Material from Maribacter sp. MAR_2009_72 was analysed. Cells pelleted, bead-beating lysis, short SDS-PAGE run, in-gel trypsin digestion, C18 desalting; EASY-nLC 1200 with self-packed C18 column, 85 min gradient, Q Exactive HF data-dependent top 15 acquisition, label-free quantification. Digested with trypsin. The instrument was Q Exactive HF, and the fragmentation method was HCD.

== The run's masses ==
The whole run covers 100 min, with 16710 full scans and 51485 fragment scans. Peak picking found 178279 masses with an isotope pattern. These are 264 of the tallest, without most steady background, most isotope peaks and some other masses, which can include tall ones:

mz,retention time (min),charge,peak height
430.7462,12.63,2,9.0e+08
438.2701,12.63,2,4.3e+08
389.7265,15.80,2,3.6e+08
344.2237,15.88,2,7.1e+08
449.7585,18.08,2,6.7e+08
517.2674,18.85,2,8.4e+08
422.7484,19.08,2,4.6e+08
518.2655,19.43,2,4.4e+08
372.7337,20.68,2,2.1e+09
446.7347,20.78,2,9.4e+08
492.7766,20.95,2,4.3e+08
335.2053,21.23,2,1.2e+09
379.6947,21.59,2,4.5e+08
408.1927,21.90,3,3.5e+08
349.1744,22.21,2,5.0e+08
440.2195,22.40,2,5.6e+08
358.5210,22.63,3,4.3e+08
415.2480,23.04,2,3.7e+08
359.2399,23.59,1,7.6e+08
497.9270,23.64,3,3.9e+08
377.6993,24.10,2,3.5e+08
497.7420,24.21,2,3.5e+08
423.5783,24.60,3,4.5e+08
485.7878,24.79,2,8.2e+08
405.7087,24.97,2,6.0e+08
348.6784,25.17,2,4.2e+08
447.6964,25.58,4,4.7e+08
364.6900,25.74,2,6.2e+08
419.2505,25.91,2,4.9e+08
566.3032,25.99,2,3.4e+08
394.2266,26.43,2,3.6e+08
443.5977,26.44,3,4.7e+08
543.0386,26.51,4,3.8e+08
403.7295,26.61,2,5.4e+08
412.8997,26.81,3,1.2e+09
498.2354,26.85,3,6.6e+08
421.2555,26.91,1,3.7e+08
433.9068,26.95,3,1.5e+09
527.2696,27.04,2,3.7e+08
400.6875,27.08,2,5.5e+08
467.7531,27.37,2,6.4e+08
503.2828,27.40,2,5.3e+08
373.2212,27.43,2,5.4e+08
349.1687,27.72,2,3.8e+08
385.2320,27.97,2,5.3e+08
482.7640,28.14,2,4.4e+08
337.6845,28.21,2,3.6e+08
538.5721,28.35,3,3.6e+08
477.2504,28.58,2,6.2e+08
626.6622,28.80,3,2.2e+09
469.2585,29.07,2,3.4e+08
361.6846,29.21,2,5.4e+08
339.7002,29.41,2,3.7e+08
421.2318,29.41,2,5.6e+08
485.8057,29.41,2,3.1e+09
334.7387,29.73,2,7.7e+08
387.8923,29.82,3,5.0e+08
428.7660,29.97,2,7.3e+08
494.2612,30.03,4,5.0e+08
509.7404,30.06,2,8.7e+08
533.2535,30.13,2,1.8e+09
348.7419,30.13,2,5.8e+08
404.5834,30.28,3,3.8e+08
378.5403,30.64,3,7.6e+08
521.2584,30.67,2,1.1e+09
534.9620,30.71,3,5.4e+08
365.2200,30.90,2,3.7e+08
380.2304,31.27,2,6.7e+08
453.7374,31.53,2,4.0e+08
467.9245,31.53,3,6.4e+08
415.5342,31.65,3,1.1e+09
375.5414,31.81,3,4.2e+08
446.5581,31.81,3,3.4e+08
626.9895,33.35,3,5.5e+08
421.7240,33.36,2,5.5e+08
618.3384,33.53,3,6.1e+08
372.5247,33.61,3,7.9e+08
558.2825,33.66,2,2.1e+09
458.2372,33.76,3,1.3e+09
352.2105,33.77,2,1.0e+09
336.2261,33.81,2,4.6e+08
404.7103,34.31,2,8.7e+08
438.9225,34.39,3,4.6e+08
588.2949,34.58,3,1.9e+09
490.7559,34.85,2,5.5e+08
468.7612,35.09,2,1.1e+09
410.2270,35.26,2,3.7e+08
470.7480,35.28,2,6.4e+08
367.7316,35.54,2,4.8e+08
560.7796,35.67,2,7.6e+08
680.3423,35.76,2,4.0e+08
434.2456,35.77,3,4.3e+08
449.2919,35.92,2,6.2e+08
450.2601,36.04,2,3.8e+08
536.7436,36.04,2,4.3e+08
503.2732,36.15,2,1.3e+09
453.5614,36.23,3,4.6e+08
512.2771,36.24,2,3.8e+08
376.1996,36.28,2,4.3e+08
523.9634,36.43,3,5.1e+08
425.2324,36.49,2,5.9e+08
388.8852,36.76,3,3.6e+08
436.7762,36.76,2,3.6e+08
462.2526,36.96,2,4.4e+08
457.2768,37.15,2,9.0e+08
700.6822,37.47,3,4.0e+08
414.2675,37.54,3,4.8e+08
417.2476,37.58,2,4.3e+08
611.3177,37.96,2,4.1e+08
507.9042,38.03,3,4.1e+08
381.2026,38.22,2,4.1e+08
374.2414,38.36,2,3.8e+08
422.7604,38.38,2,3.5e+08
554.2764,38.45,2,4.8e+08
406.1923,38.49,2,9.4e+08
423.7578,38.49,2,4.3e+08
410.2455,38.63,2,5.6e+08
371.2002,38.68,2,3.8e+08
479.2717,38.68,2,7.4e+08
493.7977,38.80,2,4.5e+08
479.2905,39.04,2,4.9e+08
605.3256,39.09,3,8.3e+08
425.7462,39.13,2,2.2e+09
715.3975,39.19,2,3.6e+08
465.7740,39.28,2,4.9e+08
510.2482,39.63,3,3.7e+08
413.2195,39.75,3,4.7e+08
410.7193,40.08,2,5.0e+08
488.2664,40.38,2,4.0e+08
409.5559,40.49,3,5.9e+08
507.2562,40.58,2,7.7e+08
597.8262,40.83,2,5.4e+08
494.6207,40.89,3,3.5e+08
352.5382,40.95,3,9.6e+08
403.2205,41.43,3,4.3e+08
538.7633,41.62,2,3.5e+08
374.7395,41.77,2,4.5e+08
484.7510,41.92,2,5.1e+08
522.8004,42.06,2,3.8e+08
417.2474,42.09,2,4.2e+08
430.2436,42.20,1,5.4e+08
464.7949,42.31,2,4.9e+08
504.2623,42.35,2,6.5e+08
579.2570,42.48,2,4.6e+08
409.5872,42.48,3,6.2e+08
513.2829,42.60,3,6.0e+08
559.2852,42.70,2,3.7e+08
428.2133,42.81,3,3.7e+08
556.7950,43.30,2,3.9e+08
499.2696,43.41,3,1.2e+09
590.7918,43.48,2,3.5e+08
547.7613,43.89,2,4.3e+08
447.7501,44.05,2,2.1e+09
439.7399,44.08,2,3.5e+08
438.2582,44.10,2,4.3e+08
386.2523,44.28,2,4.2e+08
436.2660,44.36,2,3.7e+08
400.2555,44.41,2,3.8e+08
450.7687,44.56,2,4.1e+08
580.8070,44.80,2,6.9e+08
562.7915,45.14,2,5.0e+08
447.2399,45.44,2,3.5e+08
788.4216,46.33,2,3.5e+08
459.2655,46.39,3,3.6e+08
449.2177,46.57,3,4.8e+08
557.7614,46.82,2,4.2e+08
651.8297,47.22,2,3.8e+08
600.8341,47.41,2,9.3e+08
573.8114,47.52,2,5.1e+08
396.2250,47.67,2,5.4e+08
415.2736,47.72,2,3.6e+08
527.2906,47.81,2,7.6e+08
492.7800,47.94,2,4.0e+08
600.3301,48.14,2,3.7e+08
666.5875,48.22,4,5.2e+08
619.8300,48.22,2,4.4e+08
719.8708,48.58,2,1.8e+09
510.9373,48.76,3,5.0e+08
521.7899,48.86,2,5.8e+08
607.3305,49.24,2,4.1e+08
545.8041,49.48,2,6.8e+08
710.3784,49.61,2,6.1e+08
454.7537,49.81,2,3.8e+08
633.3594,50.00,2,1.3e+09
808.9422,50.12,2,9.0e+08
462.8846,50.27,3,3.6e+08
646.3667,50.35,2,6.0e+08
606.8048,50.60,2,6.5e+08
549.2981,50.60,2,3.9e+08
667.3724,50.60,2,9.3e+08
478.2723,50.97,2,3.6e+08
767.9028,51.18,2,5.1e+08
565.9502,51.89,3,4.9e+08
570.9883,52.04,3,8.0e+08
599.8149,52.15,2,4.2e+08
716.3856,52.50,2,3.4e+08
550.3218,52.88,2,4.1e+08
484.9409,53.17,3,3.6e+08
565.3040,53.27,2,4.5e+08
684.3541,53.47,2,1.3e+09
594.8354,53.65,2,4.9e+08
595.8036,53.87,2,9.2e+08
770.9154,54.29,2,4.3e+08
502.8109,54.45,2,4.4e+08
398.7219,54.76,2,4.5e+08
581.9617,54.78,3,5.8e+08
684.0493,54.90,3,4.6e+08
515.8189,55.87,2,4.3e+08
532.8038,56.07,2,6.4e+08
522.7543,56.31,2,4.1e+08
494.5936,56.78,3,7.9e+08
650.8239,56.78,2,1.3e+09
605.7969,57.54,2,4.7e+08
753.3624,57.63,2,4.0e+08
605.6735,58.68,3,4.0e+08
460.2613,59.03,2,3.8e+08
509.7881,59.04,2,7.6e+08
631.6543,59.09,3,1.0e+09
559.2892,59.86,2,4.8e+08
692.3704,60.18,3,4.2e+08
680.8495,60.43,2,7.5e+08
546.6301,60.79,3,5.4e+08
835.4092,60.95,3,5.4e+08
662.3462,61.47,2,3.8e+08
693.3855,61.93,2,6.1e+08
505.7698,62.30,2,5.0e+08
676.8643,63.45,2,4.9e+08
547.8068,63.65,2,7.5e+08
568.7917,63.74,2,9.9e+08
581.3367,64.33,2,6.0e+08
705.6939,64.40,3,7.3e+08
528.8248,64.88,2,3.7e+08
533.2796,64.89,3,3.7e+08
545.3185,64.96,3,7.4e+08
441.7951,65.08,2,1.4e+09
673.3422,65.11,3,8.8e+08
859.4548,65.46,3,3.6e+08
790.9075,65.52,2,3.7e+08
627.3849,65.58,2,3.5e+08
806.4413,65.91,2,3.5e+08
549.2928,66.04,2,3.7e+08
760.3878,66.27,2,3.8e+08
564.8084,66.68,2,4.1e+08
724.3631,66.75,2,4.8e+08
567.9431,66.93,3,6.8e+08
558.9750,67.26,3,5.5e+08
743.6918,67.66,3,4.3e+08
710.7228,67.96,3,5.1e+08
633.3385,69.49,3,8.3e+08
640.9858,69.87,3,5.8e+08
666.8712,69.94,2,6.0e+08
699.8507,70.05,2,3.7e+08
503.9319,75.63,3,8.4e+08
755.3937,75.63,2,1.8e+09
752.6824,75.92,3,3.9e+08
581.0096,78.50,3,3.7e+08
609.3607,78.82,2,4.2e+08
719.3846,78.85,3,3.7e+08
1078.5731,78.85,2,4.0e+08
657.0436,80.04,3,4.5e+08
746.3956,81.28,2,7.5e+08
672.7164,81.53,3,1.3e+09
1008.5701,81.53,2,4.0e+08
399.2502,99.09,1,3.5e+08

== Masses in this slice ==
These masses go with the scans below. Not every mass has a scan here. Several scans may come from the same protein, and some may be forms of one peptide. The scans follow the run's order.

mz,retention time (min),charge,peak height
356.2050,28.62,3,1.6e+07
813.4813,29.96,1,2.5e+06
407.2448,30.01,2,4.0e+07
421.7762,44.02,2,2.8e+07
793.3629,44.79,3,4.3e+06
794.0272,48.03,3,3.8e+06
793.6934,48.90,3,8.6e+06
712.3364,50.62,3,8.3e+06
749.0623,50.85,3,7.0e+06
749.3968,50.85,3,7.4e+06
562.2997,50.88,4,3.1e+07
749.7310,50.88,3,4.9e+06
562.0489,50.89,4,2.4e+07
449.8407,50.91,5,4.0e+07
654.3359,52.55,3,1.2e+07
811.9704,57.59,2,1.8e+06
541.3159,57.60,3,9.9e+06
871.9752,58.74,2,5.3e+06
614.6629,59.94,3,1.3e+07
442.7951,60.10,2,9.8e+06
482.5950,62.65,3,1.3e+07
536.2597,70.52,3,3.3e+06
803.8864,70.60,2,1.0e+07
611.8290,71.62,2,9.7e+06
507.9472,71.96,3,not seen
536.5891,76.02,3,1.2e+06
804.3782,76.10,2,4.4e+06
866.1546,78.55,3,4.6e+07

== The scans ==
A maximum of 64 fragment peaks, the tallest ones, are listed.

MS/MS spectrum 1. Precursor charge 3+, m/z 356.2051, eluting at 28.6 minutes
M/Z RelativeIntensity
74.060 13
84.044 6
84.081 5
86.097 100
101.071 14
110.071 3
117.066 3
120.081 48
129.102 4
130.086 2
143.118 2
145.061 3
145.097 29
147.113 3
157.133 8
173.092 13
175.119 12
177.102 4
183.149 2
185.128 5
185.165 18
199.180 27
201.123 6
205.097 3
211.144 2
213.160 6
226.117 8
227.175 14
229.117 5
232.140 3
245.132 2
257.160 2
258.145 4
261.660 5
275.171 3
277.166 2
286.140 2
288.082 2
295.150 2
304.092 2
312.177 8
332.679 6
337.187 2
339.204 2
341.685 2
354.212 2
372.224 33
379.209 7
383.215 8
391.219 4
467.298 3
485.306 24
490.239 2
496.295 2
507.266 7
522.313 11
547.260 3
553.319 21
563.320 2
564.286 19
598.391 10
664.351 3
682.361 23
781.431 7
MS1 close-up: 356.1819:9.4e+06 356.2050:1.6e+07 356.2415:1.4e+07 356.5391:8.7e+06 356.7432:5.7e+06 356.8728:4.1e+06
Candidate sequences:
  TAIVEGLAHR 0.99
From: Chaperone protein ClpB (clpB, A0A1H4T048, Maribacter dokdonensis)
Assignments:
74.060: a1
84.044: immonium E-H2O
86.097: immonium L/I
110.071: immonium H
145.097: a2
157.133: int(AI-CO)
173.092: b2
175.119: y1
185.128: int(AI)
185.165: int(IV-CO)
201.123: int(VE-CO)
213.160: int(IV)
229.117: int(VE)
277.166: y5 2+
286.140: int(VEG)
295.150: y2-NH3
312.177: y2
332.679: y6-H2O 2+
341.685: y6 2+
379.209: int(GLAH)
383.215: y3
391.219: y7 2+
496.295: y4
553.319: y5
664.351: y6-H2O
682.361: y6
781.431: y7

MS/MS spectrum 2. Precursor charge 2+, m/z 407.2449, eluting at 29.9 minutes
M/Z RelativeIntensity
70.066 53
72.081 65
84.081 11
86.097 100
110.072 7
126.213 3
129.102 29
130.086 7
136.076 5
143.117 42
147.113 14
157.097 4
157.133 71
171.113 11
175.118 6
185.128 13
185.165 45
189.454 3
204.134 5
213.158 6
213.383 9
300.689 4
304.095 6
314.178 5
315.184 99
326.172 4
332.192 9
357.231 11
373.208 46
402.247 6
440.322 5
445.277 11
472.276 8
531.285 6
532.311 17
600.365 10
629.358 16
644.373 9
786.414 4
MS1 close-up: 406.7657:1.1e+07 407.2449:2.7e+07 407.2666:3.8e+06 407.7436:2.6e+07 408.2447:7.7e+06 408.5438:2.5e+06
Candidate sequences:
  ALPSLQGK 0.99
Assignments:
70.066: immonium P
84.081: immonium K-NH3
86.097: immonium L/I
129.102: y1-H2O
130.086: y1-NH3
147.113: y1
157.133: a2
185.128: b2
204.134: y2
315.184: y6 2+
332.192: y3
445.277: y4
532.311: y5
629.358: y6

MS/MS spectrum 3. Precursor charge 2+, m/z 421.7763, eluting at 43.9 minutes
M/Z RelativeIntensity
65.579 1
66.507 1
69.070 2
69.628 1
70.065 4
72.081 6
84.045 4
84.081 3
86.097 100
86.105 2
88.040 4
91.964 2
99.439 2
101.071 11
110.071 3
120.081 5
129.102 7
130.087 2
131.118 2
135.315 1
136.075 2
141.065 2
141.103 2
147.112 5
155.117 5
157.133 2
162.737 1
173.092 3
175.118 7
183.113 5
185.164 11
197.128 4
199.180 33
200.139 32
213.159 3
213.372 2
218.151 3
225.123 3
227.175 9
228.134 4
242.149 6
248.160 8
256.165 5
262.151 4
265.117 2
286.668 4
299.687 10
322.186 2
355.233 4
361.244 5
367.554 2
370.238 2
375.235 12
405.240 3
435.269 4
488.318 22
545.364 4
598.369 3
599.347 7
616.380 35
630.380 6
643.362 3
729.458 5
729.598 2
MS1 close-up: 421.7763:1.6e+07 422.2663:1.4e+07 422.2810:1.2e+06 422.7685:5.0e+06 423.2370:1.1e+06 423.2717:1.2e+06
Candidate sequences:
  ILQILSR 0.99
From: Chaperone protein ClpB (clpB, A0A1H4T048, Maribacter dokdonensis)
Assignments:
84.045: immonium Q-NH3
86.097: immonium L/I
101.071: immonium Q
175.118: y1
199.180: a2
227.175: b2
242.149: int(LQ)
262.151: y2
299.687: y5-H2O 2+
355.233: b3
375.235: y3
488.318: y4
598.369: y5-H2O
599.347: y5-NH3
616.380: y5
729.458: y6

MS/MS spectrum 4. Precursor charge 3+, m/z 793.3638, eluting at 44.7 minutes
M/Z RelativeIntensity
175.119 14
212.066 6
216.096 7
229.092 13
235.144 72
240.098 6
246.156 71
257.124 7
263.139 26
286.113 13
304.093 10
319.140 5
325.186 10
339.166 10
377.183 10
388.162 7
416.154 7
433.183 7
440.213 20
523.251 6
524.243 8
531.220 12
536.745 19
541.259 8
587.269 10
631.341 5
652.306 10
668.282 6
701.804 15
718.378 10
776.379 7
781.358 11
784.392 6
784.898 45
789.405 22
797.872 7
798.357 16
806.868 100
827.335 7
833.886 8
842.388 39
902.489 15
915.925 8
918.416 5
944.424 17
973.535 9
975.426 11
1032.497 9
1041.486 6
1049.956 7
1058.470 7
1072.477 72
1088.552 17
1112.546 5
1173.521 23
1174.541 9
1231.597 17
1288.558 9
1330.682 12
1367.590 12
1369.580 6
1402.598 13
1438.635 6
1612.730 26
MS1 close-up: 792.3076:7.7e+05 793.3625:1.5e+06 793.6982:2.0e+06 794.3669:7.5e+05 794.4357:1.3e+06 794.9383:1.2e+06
Candidate sequences:
  YVNNGFAPLNDTPGHEQYDAR 0.99
Assignments:
175.119: y1
229.092: int(NN)
235.144: a2
246.156: y2
263.139: b2
286.113: int(NNG)
319.140: int(NGF)
325.186: int(PLN)
377.183: b3
433.183: int(NNGF)
440.213: int(PLND)
524.243: y4
531.220: b5-NH3
536.745: y9 2+
541.259: int(PLNDT)
587.269: y10 2+
652.306: y5
701.804: y12 2+
781.358: y6
797.872: y14-H2O 2+
798.357: y14-NH3 2+
806.868: y14 2+
833.886: y15-NH3 2+
842.388: y15 2+
915.925: y16 2+
918.416: y7
944.424: y17 2+
975.426: y8
1049.956: y19-NH3 2+
1058.470: y19 2+
1072.477: y9
1173.521: y10
1288.558: y11
1402.598: y12
1612.730: y14

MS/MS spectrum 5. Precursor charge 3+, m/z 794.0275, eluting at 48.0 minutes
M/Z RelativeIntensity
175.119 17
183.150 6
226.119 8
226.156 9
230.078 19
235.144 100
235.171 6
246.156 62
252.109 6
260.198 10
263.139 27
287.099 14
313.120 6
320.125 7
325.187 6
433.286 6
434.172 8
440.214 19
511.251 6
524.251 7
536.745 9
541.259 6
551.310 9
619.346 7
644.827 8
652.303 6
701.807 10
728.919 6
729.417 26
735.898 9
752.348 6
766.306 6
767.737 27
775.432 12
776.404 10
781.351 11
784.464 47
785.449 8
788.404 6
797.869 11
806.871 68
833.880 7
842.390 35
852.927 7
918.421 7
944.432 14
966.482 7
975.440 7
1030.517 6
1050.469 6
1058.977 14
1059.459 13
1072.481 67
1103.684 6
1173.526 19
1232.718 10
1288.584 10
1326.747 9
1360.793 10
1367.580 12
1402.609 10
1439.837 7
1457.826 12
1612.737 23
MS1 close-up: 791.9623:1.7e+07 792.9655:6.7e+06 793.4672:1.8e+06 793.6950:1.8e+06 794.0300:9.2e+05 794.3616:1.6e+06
Candidate sequences:
  YVNN[Deamidated]GFAPLNDTPGHEQYDAR with an M+1 precursor 0.75
  YVN[Deamidated]NGFAPLNDTPGHEQYDAR with an M+1 precursor 0.10
Assignments, assuming the first:
175.119: y1
230.078: int(NN[Deamidated])
235.144: a2
246.156: y2
263.139: b2
287.099: int(NN[Deamidated]G)
320.125: int(N[Deamidated]GF)
325.187: int(PLN)
440.214: int(PLND)
524.251: y4
536.745: y9 2+
541.259: int(PLNDT)
652.303: y5
701.807: y12 2+
781.351: y6
797.869: y14-H2O 2+
806.871: y14 2+
833.880: y15-NH3 2+
842.390: y15 2+
918.421: y7
944.432: y17 2+
975.440: y8
1050.469: y19-NH3 2+
1058.977: y19 2+
1072.481: y9
1173.526: y10
1402.609: y12
1612.737: y14

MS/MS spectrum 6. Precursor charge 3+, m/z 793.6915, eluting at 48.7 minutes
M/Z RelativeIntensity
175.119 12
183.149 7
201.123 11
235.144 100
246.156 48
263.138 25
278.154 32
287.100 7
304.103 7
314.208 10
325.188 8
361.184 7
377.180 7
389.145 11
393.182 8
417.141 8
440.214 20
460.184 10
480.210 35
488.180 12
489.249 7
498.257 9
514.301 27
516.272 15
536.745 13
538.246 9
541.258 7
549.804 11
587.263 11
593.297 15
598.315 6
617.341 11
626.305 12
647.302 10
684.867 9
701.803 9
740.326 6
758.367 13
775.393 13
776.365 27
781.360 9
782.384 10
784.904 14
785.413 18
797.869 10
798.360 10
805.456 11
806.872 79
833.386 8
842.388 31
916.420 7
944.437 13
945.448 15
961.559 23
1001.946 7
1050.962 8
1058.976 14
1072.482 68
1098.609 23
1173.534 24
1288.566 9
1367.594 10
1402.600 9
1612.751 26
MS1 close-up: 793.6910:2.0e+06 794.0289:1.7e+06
Compared with scan 4, the neutral mass is about 0.98 Da heavier. Recurring here: scan 4's y10 2+, y11, y12, y12 2+, y14, y14 2+, y15 2+ and y17 2+. Moved by the same mass, divided by the ion's charge: scan 4's y19 2+ to 1058.976.
Candidate sequences:
  YVNN[Deamidated]GFAPLNDTPGHEQYDAR 0.98
Assignments:
175.119: y1
235.144: a2
246.156: y2
263.138: b2
287.100: int(NN[Deamidated]G)
325.188: int(PLN)
361.184: y3
377.180: b3
440.214: int(PLND)
536.745: y9 2+
587.263: y10 2+
701.803: y12 2+
781.360: y6
797.869: y14-H2O 2+
798.360: y14-NH3 2+
806.872: y14 2+
833.386: y15-H2O 2+
842.388: y15 2+
944.437: y17 2+
1001.946: y18 2+
1058.976: y19 2+
1072.482: y9
1173.534: y10
1288.566: y11
1402.600: y12
1612.751: y14

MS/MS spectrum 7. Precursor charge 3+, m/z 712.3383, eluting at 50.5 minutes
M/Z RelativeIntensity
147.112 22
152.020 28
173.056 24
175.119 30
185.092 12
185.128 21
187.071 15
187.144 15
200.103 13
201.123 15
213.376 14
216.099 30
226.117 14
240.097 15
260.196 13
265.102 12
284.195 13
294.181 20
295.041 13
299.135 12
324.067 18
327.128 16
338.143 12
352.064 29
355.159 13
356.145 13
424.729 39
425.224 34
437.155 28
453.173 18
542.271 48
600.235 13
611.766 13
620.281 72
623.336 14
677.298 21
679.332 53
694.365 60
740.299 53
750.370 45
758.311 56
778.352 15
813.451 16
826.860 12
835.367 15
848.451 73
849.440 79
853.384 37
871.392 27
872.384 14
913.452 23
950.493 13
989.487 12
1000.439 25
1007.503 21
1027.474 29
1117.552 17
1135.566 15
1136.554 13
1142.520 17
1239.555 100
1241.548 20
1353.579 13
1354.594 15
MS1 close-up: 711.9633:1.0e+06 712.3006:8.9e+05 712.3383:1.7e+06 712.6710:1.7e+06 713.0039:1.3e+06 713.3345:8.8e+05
Candidate sequences: unknown

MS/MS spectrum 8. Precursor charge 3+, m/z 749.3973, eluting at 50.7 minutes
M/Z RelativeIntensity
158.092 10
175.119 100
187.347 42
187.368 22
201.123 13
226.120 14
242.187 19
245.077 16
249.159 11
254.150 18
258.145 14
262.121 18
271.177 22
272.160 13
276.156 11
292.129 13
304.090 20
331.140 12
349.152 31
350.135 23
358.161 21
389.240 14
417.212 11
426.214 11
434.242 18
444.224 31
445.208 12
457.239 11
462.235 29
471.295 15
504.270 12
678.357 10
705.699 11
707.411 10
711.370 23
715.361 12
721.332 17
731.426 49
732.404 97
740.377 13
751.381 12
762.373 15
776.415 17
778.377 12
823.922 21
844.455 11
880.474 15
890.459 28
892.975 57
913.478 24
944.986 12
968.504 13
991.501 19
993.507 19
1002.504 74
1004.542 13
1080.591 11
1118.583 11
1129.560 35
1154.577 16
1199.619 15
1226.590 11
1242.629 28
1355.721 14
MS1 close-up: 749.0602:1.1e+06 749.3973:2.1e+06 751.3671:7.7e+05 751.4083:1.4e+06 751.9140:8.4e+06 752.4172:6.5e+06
Candidate sequences:
  LKDELYQIISEHSGKDIEK with an M+1 precursor 0.99
Assignments:
242.187: b2
258.145: y2-H2O
276.156: y2
358.161: int(DEL)
389.240: y3
457.239: y8 2+
504.270: y4
678.357: y12 2+
711.370: y18 3+
776.415: y7
823.922: y14 2+
880.474: y15 2+
890.459: b7
913.478: y8
944.986: y16 2+
993.507: y17-H2O 2+
1002.504: y17 2+
1129.560: y10
1242.629: y11
1355.721: y12

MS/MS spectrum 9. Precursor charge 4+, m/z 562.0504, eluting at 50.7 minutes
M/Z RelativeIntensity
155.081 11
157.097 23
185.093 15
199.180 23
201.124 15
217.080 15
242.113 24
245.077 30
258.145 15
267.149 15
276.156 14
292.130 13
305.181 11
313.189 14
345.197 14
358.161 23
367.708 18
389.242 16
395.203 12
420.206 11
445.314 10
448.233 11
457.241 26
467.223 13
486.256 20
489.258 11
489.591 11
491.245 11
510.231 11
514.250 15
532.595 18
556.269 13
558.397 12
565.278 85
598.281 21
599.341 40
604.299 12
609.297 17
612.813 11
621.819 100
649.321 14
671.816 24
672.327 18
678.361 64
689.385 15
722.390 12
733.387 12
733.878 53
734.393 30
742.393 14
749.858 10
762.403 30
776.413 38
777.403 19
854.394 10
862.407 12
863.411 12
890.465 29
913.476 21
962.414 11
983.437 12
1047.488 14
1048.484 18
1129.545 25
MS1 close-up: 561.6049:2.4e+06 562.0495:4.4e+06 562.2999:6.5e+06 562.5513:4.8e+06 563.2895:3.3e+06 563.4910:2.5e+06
Candidate sequences:
  LKDELYQIISEHSGKDIEK 0.99
Assignments:
201.124: int(IS)
217.080: int(SE)
245.077: int(DE)
258.145: y2-H2O
276.156: y2
292.130: int(YQ)
345.197: y6 2+
358.161: int(DEL)
389.242: y3
448.233: y8-H2O 2+
457.241: y8 2+
467.223: int(ISEH)
486.256: b4
556.269: y10-H2O 2+
565.278: y10 2+
599.341: b5
612.813: y11-H2O 2+
621.819: y11 2+
678.361: y12 2+
689.385: y6
733.387: y13-H2O 2+
733.878: y13-NH3 2+
742.393: y13 2+
762.403: b6
776.413: y7
890.465: b7
913.476: y8
1129.545: y10

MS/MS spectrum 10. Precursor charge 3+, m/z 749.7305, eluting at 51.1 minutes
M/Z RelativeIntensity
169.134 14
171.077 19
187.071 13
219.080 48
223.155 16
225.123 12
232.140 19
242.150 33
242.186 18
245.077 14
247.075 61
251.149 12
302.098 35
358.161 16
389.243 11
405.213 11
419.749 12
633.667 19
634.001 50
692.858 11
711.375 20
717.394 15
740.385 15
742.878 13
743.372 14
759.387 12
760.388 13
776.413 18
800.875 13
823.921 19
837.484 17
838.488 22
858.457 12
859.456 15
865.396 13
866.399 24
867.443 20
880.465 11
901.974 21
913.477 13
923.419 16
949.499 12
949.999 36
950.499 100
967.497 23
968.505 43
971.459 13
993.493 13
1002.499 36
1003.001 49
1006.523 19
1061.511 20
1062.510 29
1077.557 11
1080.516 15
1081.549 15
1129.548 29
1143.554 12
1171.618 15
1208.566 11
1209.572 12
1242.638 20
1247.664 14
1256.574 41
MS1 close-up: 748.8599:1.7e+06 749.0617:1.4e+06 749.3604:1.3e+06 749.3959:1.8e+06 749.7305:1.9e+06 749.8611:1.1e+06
Candidate sequences:
  LKDELYQIISEHSGKDIEK with an M+2 precursor 0.90
Assignments:
242.186: b2
389.243: y3
759.387: y7-NH3
760.388: y7-NH3 13C
776.413: y7
823.921: y14 2+
880.465: y15 2+
913.477: y8
993.493: y17-H2O 2+
1002.499: y17 2+
1003.001: y17 2+ 13C
1129.548: y10
1242.638: y11

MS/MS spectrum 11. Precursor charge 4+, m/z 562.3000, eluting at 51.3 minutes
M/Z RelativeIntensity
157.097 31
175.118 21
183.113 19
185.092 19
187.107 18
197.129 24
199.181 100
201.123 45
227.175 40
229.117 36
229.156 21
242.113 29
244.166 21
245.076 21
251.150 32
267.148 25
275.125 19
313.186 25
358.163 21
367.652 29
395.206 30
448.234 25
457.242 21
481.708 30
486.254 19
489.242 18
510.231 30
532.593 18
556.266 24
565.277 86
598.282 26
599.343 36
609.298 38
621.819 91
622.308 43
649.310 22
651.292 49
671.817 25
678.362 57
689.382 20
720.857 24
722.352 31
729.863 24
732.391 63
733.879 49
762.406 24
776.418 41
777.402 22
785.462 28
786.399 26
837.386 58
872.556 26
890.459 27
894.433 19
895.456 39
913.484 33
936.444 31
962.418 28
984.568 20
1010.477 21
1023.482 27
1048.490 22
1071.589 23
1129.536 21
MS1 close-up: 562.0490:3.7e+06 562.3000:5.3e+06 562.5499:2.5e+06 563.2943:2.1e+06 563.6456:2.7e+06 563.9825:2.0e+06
Candidate sequences:
  LKDELYQIISEHSGKDIEK with an M+1 precursor 0.99
Assignments:
358.163: int(DEL)
448.234: y8-H2O 2+
457.242: y8 2+
486.254: b4
556.266: y10-H2O 2+
565.277: y10 2+
599.343: b5
621.819: y11 2+
678.362: y12 2+
689.382: y6
733.879: y13-NH3 2+
762.406: b6
776.418: y7
890.459: b7
895.456: y8-H2O
913.484: y8
1129.536: y10

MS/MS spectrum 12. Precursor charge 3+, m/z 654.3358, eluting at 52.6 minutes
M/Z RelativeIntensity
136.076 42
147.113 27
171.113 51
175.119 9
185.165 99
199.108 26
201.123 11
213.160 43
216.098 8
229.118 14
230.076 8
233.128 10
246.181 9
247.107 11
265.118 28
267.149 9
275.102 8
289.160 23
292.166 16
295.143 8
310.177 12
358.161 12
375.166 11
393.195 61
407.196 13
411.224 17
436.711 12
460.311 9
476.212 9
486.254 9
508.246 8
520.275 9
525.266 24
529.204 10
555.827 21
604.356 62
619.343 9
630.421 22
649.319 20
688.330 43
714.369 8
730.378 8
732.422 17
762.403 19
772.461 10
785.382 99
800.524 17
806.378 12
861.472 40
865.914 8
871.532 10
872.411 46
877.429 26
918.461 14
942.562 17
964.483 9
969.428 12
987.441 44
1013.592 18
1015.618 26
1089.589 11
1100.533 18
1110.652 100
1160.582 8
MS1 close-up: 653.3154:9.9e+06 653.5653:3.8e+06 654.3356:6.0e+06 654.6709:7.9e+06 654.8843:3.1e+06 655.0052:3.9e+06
Candidate sequences:
  VLYKDLELDSPYNTYK 0.99
Assignments:
136.076: immonium Y
147.113: y1
185.165: a2
201.123: int(DL-CO)
213.160: b2
216.098: int(NT)
229.118: int(DL)
247.107: int(TY-H2O)
265.118: int(TY)
292.166: y2-H2O
310.177: y2
358.161: int(DLE)
375.166: int(PYN)
393.195: y6 2+
407.196: int(YKD)
411.224: y3
436.711: y7 2+
476.212: int(PYNT)
486.254: int(KDLE)
520.275: int(LYKD)
525.266: y4
619.343: b5
688.330: y5
732.422: b6
785.382: y6
861.472: b7
865.914: y14-H2O 2+
872.411: y7
969.428: y8-H2O
987.441: y8
1089.589: b9
1100.533: y9
Probable second peptide in the scan: TPPAAVQLLEAAK (2+), giving b2 199.108, y7 772.461, y9 942.562, y10 1013.592, y11 1110.652

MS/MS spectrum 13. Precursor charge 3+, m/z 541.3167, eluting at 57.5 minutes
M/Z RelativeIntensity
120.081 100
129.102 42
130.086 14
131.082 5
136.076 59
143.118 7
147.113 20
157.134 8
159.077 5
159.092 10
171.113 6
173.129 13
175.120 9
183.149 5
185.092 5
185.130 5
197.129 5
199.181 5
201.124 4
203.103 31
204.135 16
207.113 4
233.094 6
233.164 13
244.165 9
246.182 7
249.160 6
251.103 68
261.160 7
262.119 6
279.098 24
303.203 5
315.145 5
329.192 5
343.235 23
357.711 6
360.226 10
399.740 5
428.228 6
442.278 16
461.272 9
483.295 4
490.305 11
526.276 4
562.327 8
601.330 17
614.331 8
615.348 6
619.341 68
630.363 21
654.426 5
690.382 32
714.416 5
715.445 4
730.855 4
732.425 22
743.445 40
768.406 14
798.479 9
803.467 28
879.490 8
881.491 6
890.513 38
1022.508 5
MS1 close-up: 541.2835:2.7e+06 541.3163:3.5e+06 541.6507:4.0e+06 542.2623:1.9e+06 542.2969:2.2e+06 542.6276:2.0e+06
Candidate sequences:
  KPIGSFLFLGTTGVGK 0.99
From: Chaperone protein ClpB (clpB, A0A1H4T048, Maribacter dokdonensis)
Assignments:
120.081: immonium F
129.102: y1-H2O
130.086: y1-NH3
131.082: int(GT-CO)
143.118: int(IG-CO)
147.113: y1
159.077: int(GT)
171.113: int(IG)
185.092: int(TT-H2O)
203.103: int(TT)
204.135: y2
233.164: int(FL-CO)
261.160: int(FL)
303.203: y3
357.711: y8-H2O 2+
360.226: y4
461.272: y5
483.295: b5
562.327: y6
601.330: y7-H2O
615.348: int(PIGSFL)
619.341: y7
630.363: b6
690.382: y14-NH3 2+
714.416: y8-H2O
732.425: y8
743.445: b7
879.490: y9
890.513: b8

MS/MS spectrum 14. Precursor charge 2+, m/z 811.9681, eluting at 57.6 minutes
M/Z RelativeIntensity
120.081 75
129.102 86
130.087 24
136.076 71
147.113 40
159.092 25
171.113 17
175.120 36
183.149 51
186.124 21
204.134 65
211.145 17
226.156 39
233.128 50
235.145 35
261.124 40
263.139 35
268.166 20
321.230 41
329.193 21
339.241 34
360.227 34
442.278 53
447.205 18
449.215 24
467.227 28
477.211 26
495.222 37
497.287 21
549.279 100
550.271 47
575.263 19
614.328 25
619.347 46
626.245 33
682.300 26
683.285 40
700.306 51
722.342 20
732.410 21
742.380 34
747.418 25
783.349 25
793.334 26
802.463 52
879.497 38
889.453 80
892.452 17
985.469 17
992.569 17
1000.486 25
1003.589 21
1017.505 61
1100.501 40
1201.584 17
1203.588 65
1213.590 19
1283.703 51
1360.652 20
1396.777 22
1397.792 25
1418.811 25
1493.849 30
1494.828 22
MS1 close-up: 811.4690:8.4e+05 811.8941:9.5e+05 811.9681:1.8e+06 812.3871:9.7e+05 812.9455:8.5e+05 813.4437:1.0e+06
Candidate sequences:
  KPIGSFLFLGTTGVGK with an M+1 precursor 0.99
From: Chaperone protein ClpB (clpB, A0A1H4T048, Maribacter dokdonensis)
Assignments:
120.081: immonium F
129.102: y1-H2O
130.087: y1-NH3
147.113: y1
186.124: y2-H2O
204.134: y2
226.156: b2
268.166: int(PIG)
321.230: b3-H2O
339.241: b3
360.227: y4
619.347: y7
747.418: y15 2+
802.463: p-H2O 2+
879.497: y9
992.569: y10
1003.589: b9
1283.703: y13
1396.777: y14
1397.792: y14 13C
1418.811: b14
1493.849: y15

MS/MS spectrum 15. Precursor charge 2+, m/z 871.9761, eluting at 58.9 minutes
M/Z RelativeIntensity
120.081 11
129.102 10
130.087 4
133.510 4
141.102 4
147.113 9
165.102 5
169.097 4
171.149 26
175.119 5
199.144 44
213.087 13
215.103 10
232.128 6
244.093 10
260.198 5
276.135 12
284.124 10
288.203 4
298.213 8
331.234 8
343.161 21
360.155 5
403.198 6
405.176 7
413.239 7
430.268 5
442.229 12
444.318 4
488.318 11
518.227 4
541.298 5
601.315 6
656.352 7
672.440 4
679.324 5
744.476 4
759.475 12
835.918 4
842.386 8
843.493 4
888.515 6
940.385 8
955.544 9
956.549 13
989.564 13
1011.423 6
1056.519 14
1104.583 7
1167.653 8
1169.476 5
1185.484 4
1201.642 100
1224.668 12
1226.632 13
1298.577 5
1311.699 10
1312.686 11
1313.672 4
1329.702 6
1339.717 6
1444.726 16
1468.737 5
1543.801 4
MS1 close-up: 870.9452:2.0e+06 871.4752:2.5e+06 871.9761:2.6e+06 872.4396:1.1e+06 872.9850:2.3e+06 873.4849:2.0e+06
Candidate sequences:
  VVVDQPDTESAISILR with an M+1 precursor 0.99
From: a variant or close relative of Chaperone protein ClpB (clpB, A0A1H4T048, Maribacter dokdonensis)
Assignments:
171.149: a2
175.119: y1
199.144: b2
213.087: int(PD)
215.103: int(VD)
244.093: int(DQ)
288.203: y2
298.213: b3
343.161: int(VDQ)
413.239: b4
442.229: int(VVDQ)
488.318: y4
541.298: b5
656.352: y12-H2O 2+
672.440: y6
759.475: y7
888.515: y8
989.564: y9
1104.583: y10
1201.642: y11
1311.699: y12-H2O
1312.686: y12-NH3
1329.702: y12
1444.726: y13
1543.801: y14

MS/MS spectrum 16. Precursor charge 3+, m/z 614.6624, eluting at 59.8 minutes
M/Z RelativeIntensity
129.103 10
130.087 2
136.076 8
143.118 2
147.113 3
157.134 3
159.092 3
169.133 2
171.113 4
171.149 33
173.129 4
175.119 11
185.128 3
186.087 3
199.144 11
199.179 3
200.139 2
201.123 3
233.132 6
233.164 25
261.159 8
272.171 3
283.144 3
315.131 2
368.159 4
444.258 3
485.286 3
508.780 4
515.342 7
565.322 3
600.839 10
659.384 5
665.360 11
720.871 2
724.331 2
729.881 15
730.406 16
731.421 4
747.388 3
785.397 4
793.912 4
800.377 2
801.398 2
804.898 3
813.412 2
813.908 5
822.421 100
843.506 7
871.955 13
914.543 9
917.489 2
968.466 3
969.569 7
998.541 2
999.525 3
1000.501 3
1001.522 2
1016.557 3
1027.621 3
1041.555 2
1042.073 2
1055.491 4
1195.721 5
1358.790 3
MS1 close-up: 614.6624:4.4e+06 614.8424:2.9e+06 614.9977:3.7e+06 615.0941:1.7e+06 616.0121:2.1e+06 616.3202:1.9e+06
Candidate sequences:
  VVGQEEAIEAVSDAIRR 0.99
From: Chaperone protein ClpB (clpB, A0A1H4T048, Maribacter dokdonensis)
Assignments:
143.118: int(AV-CO)
157.134: int(AI-CO)
171.113: int(AV)
171.149: a2
175.119: y1
185.128: int(AI)
186.087: int(GQ)
199.144: b2
315.131: int(GQE)
444.258: y8 2+
508.780: y9 2+
515.342: y4
565.322: y10 2+
600.839: y11 2+
665.360: y12 2+
720.871: y13-H2O 2+
729.881: y13 2+
785.397: y14-NH3 2+
793.912: y14 2+
813.412: y15-H2O 2+
813.908: y15-NH3 2+
822.421: y15 2+
871.955: y16 2+
998.541: y9-H2O
999.525: y9-NH3
1016.557: y9
Probable second peptide in the scan: FILSGGGTGGHIYPAIAIANELKR (4+), giving b2 261.159, y5 659.384, y7 843.506, y8 914.543, y9 1027.621, y11 1195.721

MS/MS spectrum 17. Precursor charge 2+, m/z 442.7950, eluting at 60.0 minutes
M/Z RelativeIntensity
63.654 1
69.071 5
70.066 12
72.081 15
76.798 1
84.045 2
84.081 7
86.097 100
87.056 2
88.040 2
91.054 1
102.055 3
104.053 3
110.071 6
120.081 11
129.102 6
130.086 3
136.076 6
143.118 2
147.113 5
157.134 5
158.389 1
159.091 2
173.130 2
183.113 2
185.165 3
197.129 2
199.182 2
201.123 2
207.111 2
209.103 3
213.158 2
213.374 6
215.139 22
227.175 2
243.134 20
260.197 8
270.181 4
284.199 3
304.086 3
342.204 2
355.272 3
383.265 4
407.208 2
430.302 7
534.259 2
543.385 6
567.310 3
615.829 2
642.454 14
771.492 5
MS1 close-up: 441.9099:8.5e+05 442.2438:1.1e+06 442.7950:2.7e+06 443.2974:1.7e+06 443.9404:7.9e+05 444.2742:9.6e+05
Candidate sequences:
  IEVLGLLK 0.99
From: Chaperone protein ClpB (clpB, A0A1H4T048, Maribacter dokdonensis)
Assignments:
72.081: immonium V
84.045: immonium E-H2O
84.081: immonium K-NH3
86.097: immonium L/I
102.055: immonium E
129.102: y1-H2O
130.086: y1-NH3
147.113: y1
185.165: int(VL-CO)
199.182: int(LL-CO)
213.158: int(VL)
215.139: a2
227.175: int(LL)
243.134: b2
260.197: y2
270.181: int(VLG)
284.199: int(LGL)
342.204: b3
355.272: y3-H2O
383.265: int(VLGL)
430.302: y4
543.385: y5
642.454: y6
771.492: y7

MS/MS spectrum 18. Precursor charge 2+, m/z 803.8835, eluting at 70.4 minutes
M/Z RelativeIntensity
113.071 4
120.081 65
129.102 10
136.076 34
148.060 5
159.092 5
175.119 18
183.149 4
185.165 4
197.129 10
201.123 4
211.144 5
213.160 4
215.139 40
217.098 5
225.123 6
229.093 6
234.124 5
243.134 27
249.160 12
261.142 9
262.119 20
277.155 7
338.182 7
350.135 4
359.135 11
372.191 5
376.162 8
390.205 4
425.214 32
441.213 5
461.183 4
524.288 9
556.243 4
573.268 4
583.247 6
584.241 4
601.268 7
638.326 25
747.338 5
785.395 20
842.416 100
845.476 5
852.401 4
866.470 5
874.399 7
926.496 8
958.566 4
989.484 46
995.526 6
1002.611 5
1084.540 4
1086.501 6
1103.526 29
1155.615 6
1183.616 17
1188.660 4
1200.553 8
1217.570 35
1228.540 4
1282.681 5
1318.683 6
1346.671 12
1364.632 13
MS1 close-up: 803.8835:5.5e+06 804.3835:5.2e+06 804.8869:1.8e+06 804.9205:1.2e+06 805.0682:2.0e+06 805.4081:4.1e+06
Candidate sequences:
  ELFNNFGFNVSYR 0.99
Assignments:
120.081: immonium F
136.076: immonium Y
175.119: y1
215.139: a2
225.123: b2-H2O
229.093: int(NN)
234.124: int(FN-CO)
243.134: b2
262.119: int(FN)
338.182: y2
372.191: b3-H2O
376.162: int(FNN)
390.205: b3
425.214: y3
524.288: y4
601.268: b5-NH3
638.326: y5
785.395: y6
842.416: y7
989.484: y8
1086.501: y9-NH3
1103.526: y9
1200.553: y10-NH3
1217.570: y10
1364.632: y11

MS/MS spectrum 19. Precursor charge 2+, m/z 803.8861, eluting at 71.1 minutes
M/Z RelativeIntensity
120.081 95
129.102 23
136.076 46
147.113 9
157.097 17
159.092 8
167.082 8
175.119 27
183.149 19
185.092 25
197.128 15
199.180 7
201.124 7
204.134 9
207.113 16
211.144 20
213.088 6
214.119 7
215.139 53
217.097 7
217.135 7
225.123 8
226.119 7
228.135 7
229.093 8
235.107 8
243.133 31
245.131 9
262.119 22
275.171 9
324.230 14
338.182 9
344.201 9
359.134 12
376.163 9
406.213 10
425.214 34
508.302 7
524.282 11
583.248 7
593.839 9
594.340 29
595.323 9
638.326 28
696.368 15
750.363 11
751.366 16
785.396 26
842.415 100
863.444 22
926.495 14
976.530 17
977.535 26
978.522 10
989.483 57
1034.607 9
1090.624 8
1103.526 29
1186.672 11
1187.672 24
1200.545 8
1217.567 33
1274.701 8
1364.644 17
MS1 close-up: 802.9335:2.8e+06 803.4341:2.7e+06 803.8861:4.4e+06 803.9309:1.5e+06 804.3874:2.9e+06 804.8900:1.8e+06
Same precursor as scan 18. Recurring here: scan 18's y4, y5, y6, y7, y8, y9, y10 and y11.
Candidate sequences:
  ELFNNFGFNVSYR 0.99
Assignments:
120.081: immonium F
136.076: immonium Y
175.119: y1
214.119: int(NV)
215.139: a2
225.123: b2-H2O
229.093: int(NN)
243.133: b2
262.119: int(FN)
338.182: y2
376.163: int(FNN)
425.214: y3
524.282: y4
638.326: y5
785.396: y6
842.415: y7
989.483: y8
1103.526: y9
1200.545: y10-NH3
1217.567: y10
1364.644: y11

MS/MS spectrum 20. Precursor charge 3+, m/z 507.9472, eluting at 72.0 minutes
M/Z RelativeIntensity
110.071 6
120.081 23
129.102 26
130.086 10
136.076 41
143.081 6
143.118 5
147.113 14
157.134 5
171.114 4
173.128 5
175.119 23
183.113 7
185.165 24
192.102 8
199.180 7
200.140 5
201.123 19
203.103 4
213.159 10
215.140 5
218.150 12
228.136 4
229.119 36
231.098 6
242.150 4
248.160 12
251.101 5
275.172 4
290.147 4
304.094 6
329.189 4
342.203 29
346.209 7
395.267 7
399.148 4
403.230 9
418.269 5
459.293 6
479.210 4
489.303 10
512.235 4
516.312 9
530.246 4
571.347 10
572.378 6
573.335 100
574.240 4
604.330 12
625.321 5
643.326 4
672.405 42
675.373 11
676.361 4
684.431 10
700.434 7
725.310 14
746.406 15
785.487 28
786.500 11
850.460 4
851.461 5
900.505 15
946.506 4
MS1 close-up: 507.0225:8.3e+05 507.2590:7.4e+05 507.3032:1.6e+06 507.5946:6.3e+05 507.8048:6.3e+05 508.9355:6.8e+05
Candidate sequences:
  VIYSLDMGALIAGAK 0.75
  VLYSLDMGALIAGAK 0.15
From: Chaperone protein ClpB (clpB, A0A1H4T048, Maribacter dokdonensis)
Assignments, assuming the first:
129.102: y1-H2O
130.086: y1-NH3
136.076: immonium Y
147.113: y1
185.165: a2
200.140: y2-H2O
201.123: y2-NH3
213.159: b2
218.150: y2
242.150: int(GAL)
275.172: y3
304.094: int(DMG)
346.209: y4
459.293: y5
572.378: y6
700.434: y8
946.506: y10
Probable second peptide in the scan: TELIDAMAADAGITK (3+), giving b2 231.098, y2 248.160, y4 418.269, y5 489.303, y6 604.330, b6 643.326, y7 675.373, y8 746.406

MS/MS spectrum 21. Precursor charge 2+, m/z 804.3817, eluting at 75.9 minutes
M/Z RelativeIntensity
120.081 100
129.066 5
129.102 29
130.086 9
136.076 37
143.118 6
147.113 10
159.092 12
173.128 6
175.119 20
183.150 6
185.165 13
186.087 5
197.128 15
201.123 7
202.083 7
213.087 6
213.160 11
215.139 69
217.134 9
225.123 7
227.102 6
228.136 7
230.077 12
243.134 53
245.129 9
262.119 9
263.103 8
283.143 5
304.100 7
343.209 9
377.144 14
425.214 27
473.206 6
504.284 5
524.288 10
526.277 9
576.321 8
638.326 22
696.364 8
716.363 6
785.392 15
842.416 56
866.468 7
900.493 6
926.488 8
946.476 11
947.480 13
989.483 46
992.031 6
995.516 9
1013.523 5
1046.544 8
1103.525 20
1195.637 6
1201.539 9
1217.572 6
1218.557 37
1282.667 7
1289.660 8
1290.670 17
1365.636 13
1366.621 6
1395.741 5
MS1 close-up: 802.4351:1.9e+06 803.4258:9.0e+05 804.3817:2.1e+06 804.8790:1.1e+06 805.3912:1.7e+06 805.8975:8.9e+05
Against scan 19, the neutral mass is about 0.99 Da heavier. Shared peaks include scan 19's y1, y3, y4, y5, y6, y7, y8 and y9. Shifted by that mass: scan 19's y10 to 1218.557.
Candidate sequences:
  ELFN[Deamidated]NFGFNVSYR 0.98
Assignments:
120.081: immonium F
136.076: immonium Y
175.119: y1
202.083: int(N[Deamidated]N-CO)
215.139: a2
225.123: b2-H2O
230.077: int(N[Deamidated]N)
243.134: b2
262.119: int(NF)
263.103: int(FN[Deamidated])
377.144: int(FN[Deamidated]N)
425.214: y3
524.288: y4
638.326: y5
785.392: y6
842.416: y7
989.483: y8
1103.525: y9
1218.557: y10

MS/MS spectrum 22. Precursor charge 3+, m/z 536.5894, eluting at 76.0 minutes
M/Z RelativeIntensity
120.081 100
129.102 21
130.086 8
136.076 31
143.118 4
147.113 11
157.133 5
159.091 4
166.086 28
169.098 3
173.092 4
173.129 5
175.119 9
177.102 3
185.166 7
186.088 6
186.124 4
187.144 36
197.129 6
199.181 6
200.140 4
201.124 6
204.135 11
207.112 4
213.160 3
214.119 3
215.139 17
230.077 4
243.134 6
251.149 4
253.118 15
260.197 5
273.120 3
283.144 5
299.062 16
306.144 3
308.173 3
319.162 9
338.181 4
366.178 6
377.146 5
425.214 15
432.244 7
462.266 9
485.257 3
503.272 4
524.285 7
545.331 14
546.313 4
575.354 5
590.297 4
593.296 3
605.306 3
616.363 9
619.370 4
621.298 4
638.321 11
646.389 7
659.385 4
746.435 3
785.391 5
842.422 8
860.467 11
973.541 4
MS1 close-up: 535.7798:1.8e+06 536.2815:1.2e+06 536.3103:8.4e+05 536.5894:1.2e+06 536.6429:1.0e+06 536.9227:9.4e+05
Candidate sequences:
  ELFNN[Deamidated]FGFNVSYR 0.45
  ELFN[Deamidated]NFGFNVSYR 0.40
  none of these 0.15
Assignments, assuming the first:
120.081: immonium F
136.076: immonium Y
175.119: y1
215.139: a2
243.134: b2
338.181: y2
377.146: int(FNN[Deamidated])
425.214: y3
524.285: y4
621.298: y5-NH3
638.321: y5
785.391: y6
842.422: y7

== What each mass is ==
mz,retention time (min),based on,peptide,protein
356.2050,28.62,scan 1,TAIVEGLAHR,clpB
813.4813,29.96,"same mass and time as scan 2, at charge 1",ALPSLQGK,-
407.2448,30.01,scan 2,ALPSLQGK,-
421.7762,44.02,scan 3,ILQILSR,clpB
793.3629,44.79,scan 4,YVNNGFAPLNDTPGHEQYDAR,-
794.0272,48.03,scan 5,YVNN[Deamidated]GFAPLNDTPGHEQYDAR with an M+1 precursor (uncertain),-
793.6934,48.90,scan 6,YVNN[Deamidated]GFAPLNDTPGHEQYDAR,-
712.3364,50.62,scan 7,no label,-
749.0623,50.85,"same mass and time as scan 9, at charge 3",LKDELYQIISEHSGKDIEK,-
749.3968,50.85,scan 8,LKDELYQIISEHSGKDIEK with an M+1 precursor,-
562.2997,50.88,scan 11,LKDELYQIISEHSGKDIEK with an M+1 precursor,-
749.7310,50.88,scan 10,LKDELYQIISEHSGKDIEK with an M+2 precursor,-
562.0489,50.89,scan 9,LKDELYQIISEHSGKDIEK,-
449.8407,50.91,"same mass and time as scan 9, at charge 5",LKDELYQIISEHSGKDIEK,-
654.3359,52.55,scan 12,VLYKDLELDSPYNTYK,-
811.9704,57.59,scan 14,KPIGSFLFLGTTGVGK with an M+1 precursor,clpB
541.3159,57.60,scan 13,KPIGSFLFLGTTGVGK,clpB
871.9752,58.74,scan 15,VVVDQPDTESAISILR with an M+1 precursor,a variant or close relative of clpB
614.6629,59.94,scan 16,VVGQEEAIEAVSDAIRR,clpB
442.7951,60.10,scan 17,IEVLGLLK,clpB
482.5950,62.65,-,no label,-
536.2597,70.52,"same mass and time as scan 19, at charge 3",ELFNNFGFNVSYR,-
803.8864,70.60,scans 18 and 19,ELFNNFGFNVSYR,-
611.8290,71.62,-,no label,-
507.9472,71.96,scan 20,VIYSLDMGALIAGAK (I or L uncertain),clpB
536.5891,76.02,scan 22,ELFNN[Deamidated]FGFNVSYR (uncertain),-
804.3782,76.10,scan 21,ELFN[Deamidated]NFGFNVSYR,-
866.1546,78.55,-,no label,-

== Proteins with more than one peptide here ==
- Scans 1, 3, 13, 14, 15, 16, 17 and 20: 7 peptides of Chaperone protein ClpB (clpB, A0A1H4T048, Maribacter dokdonensis) or of its close relatives.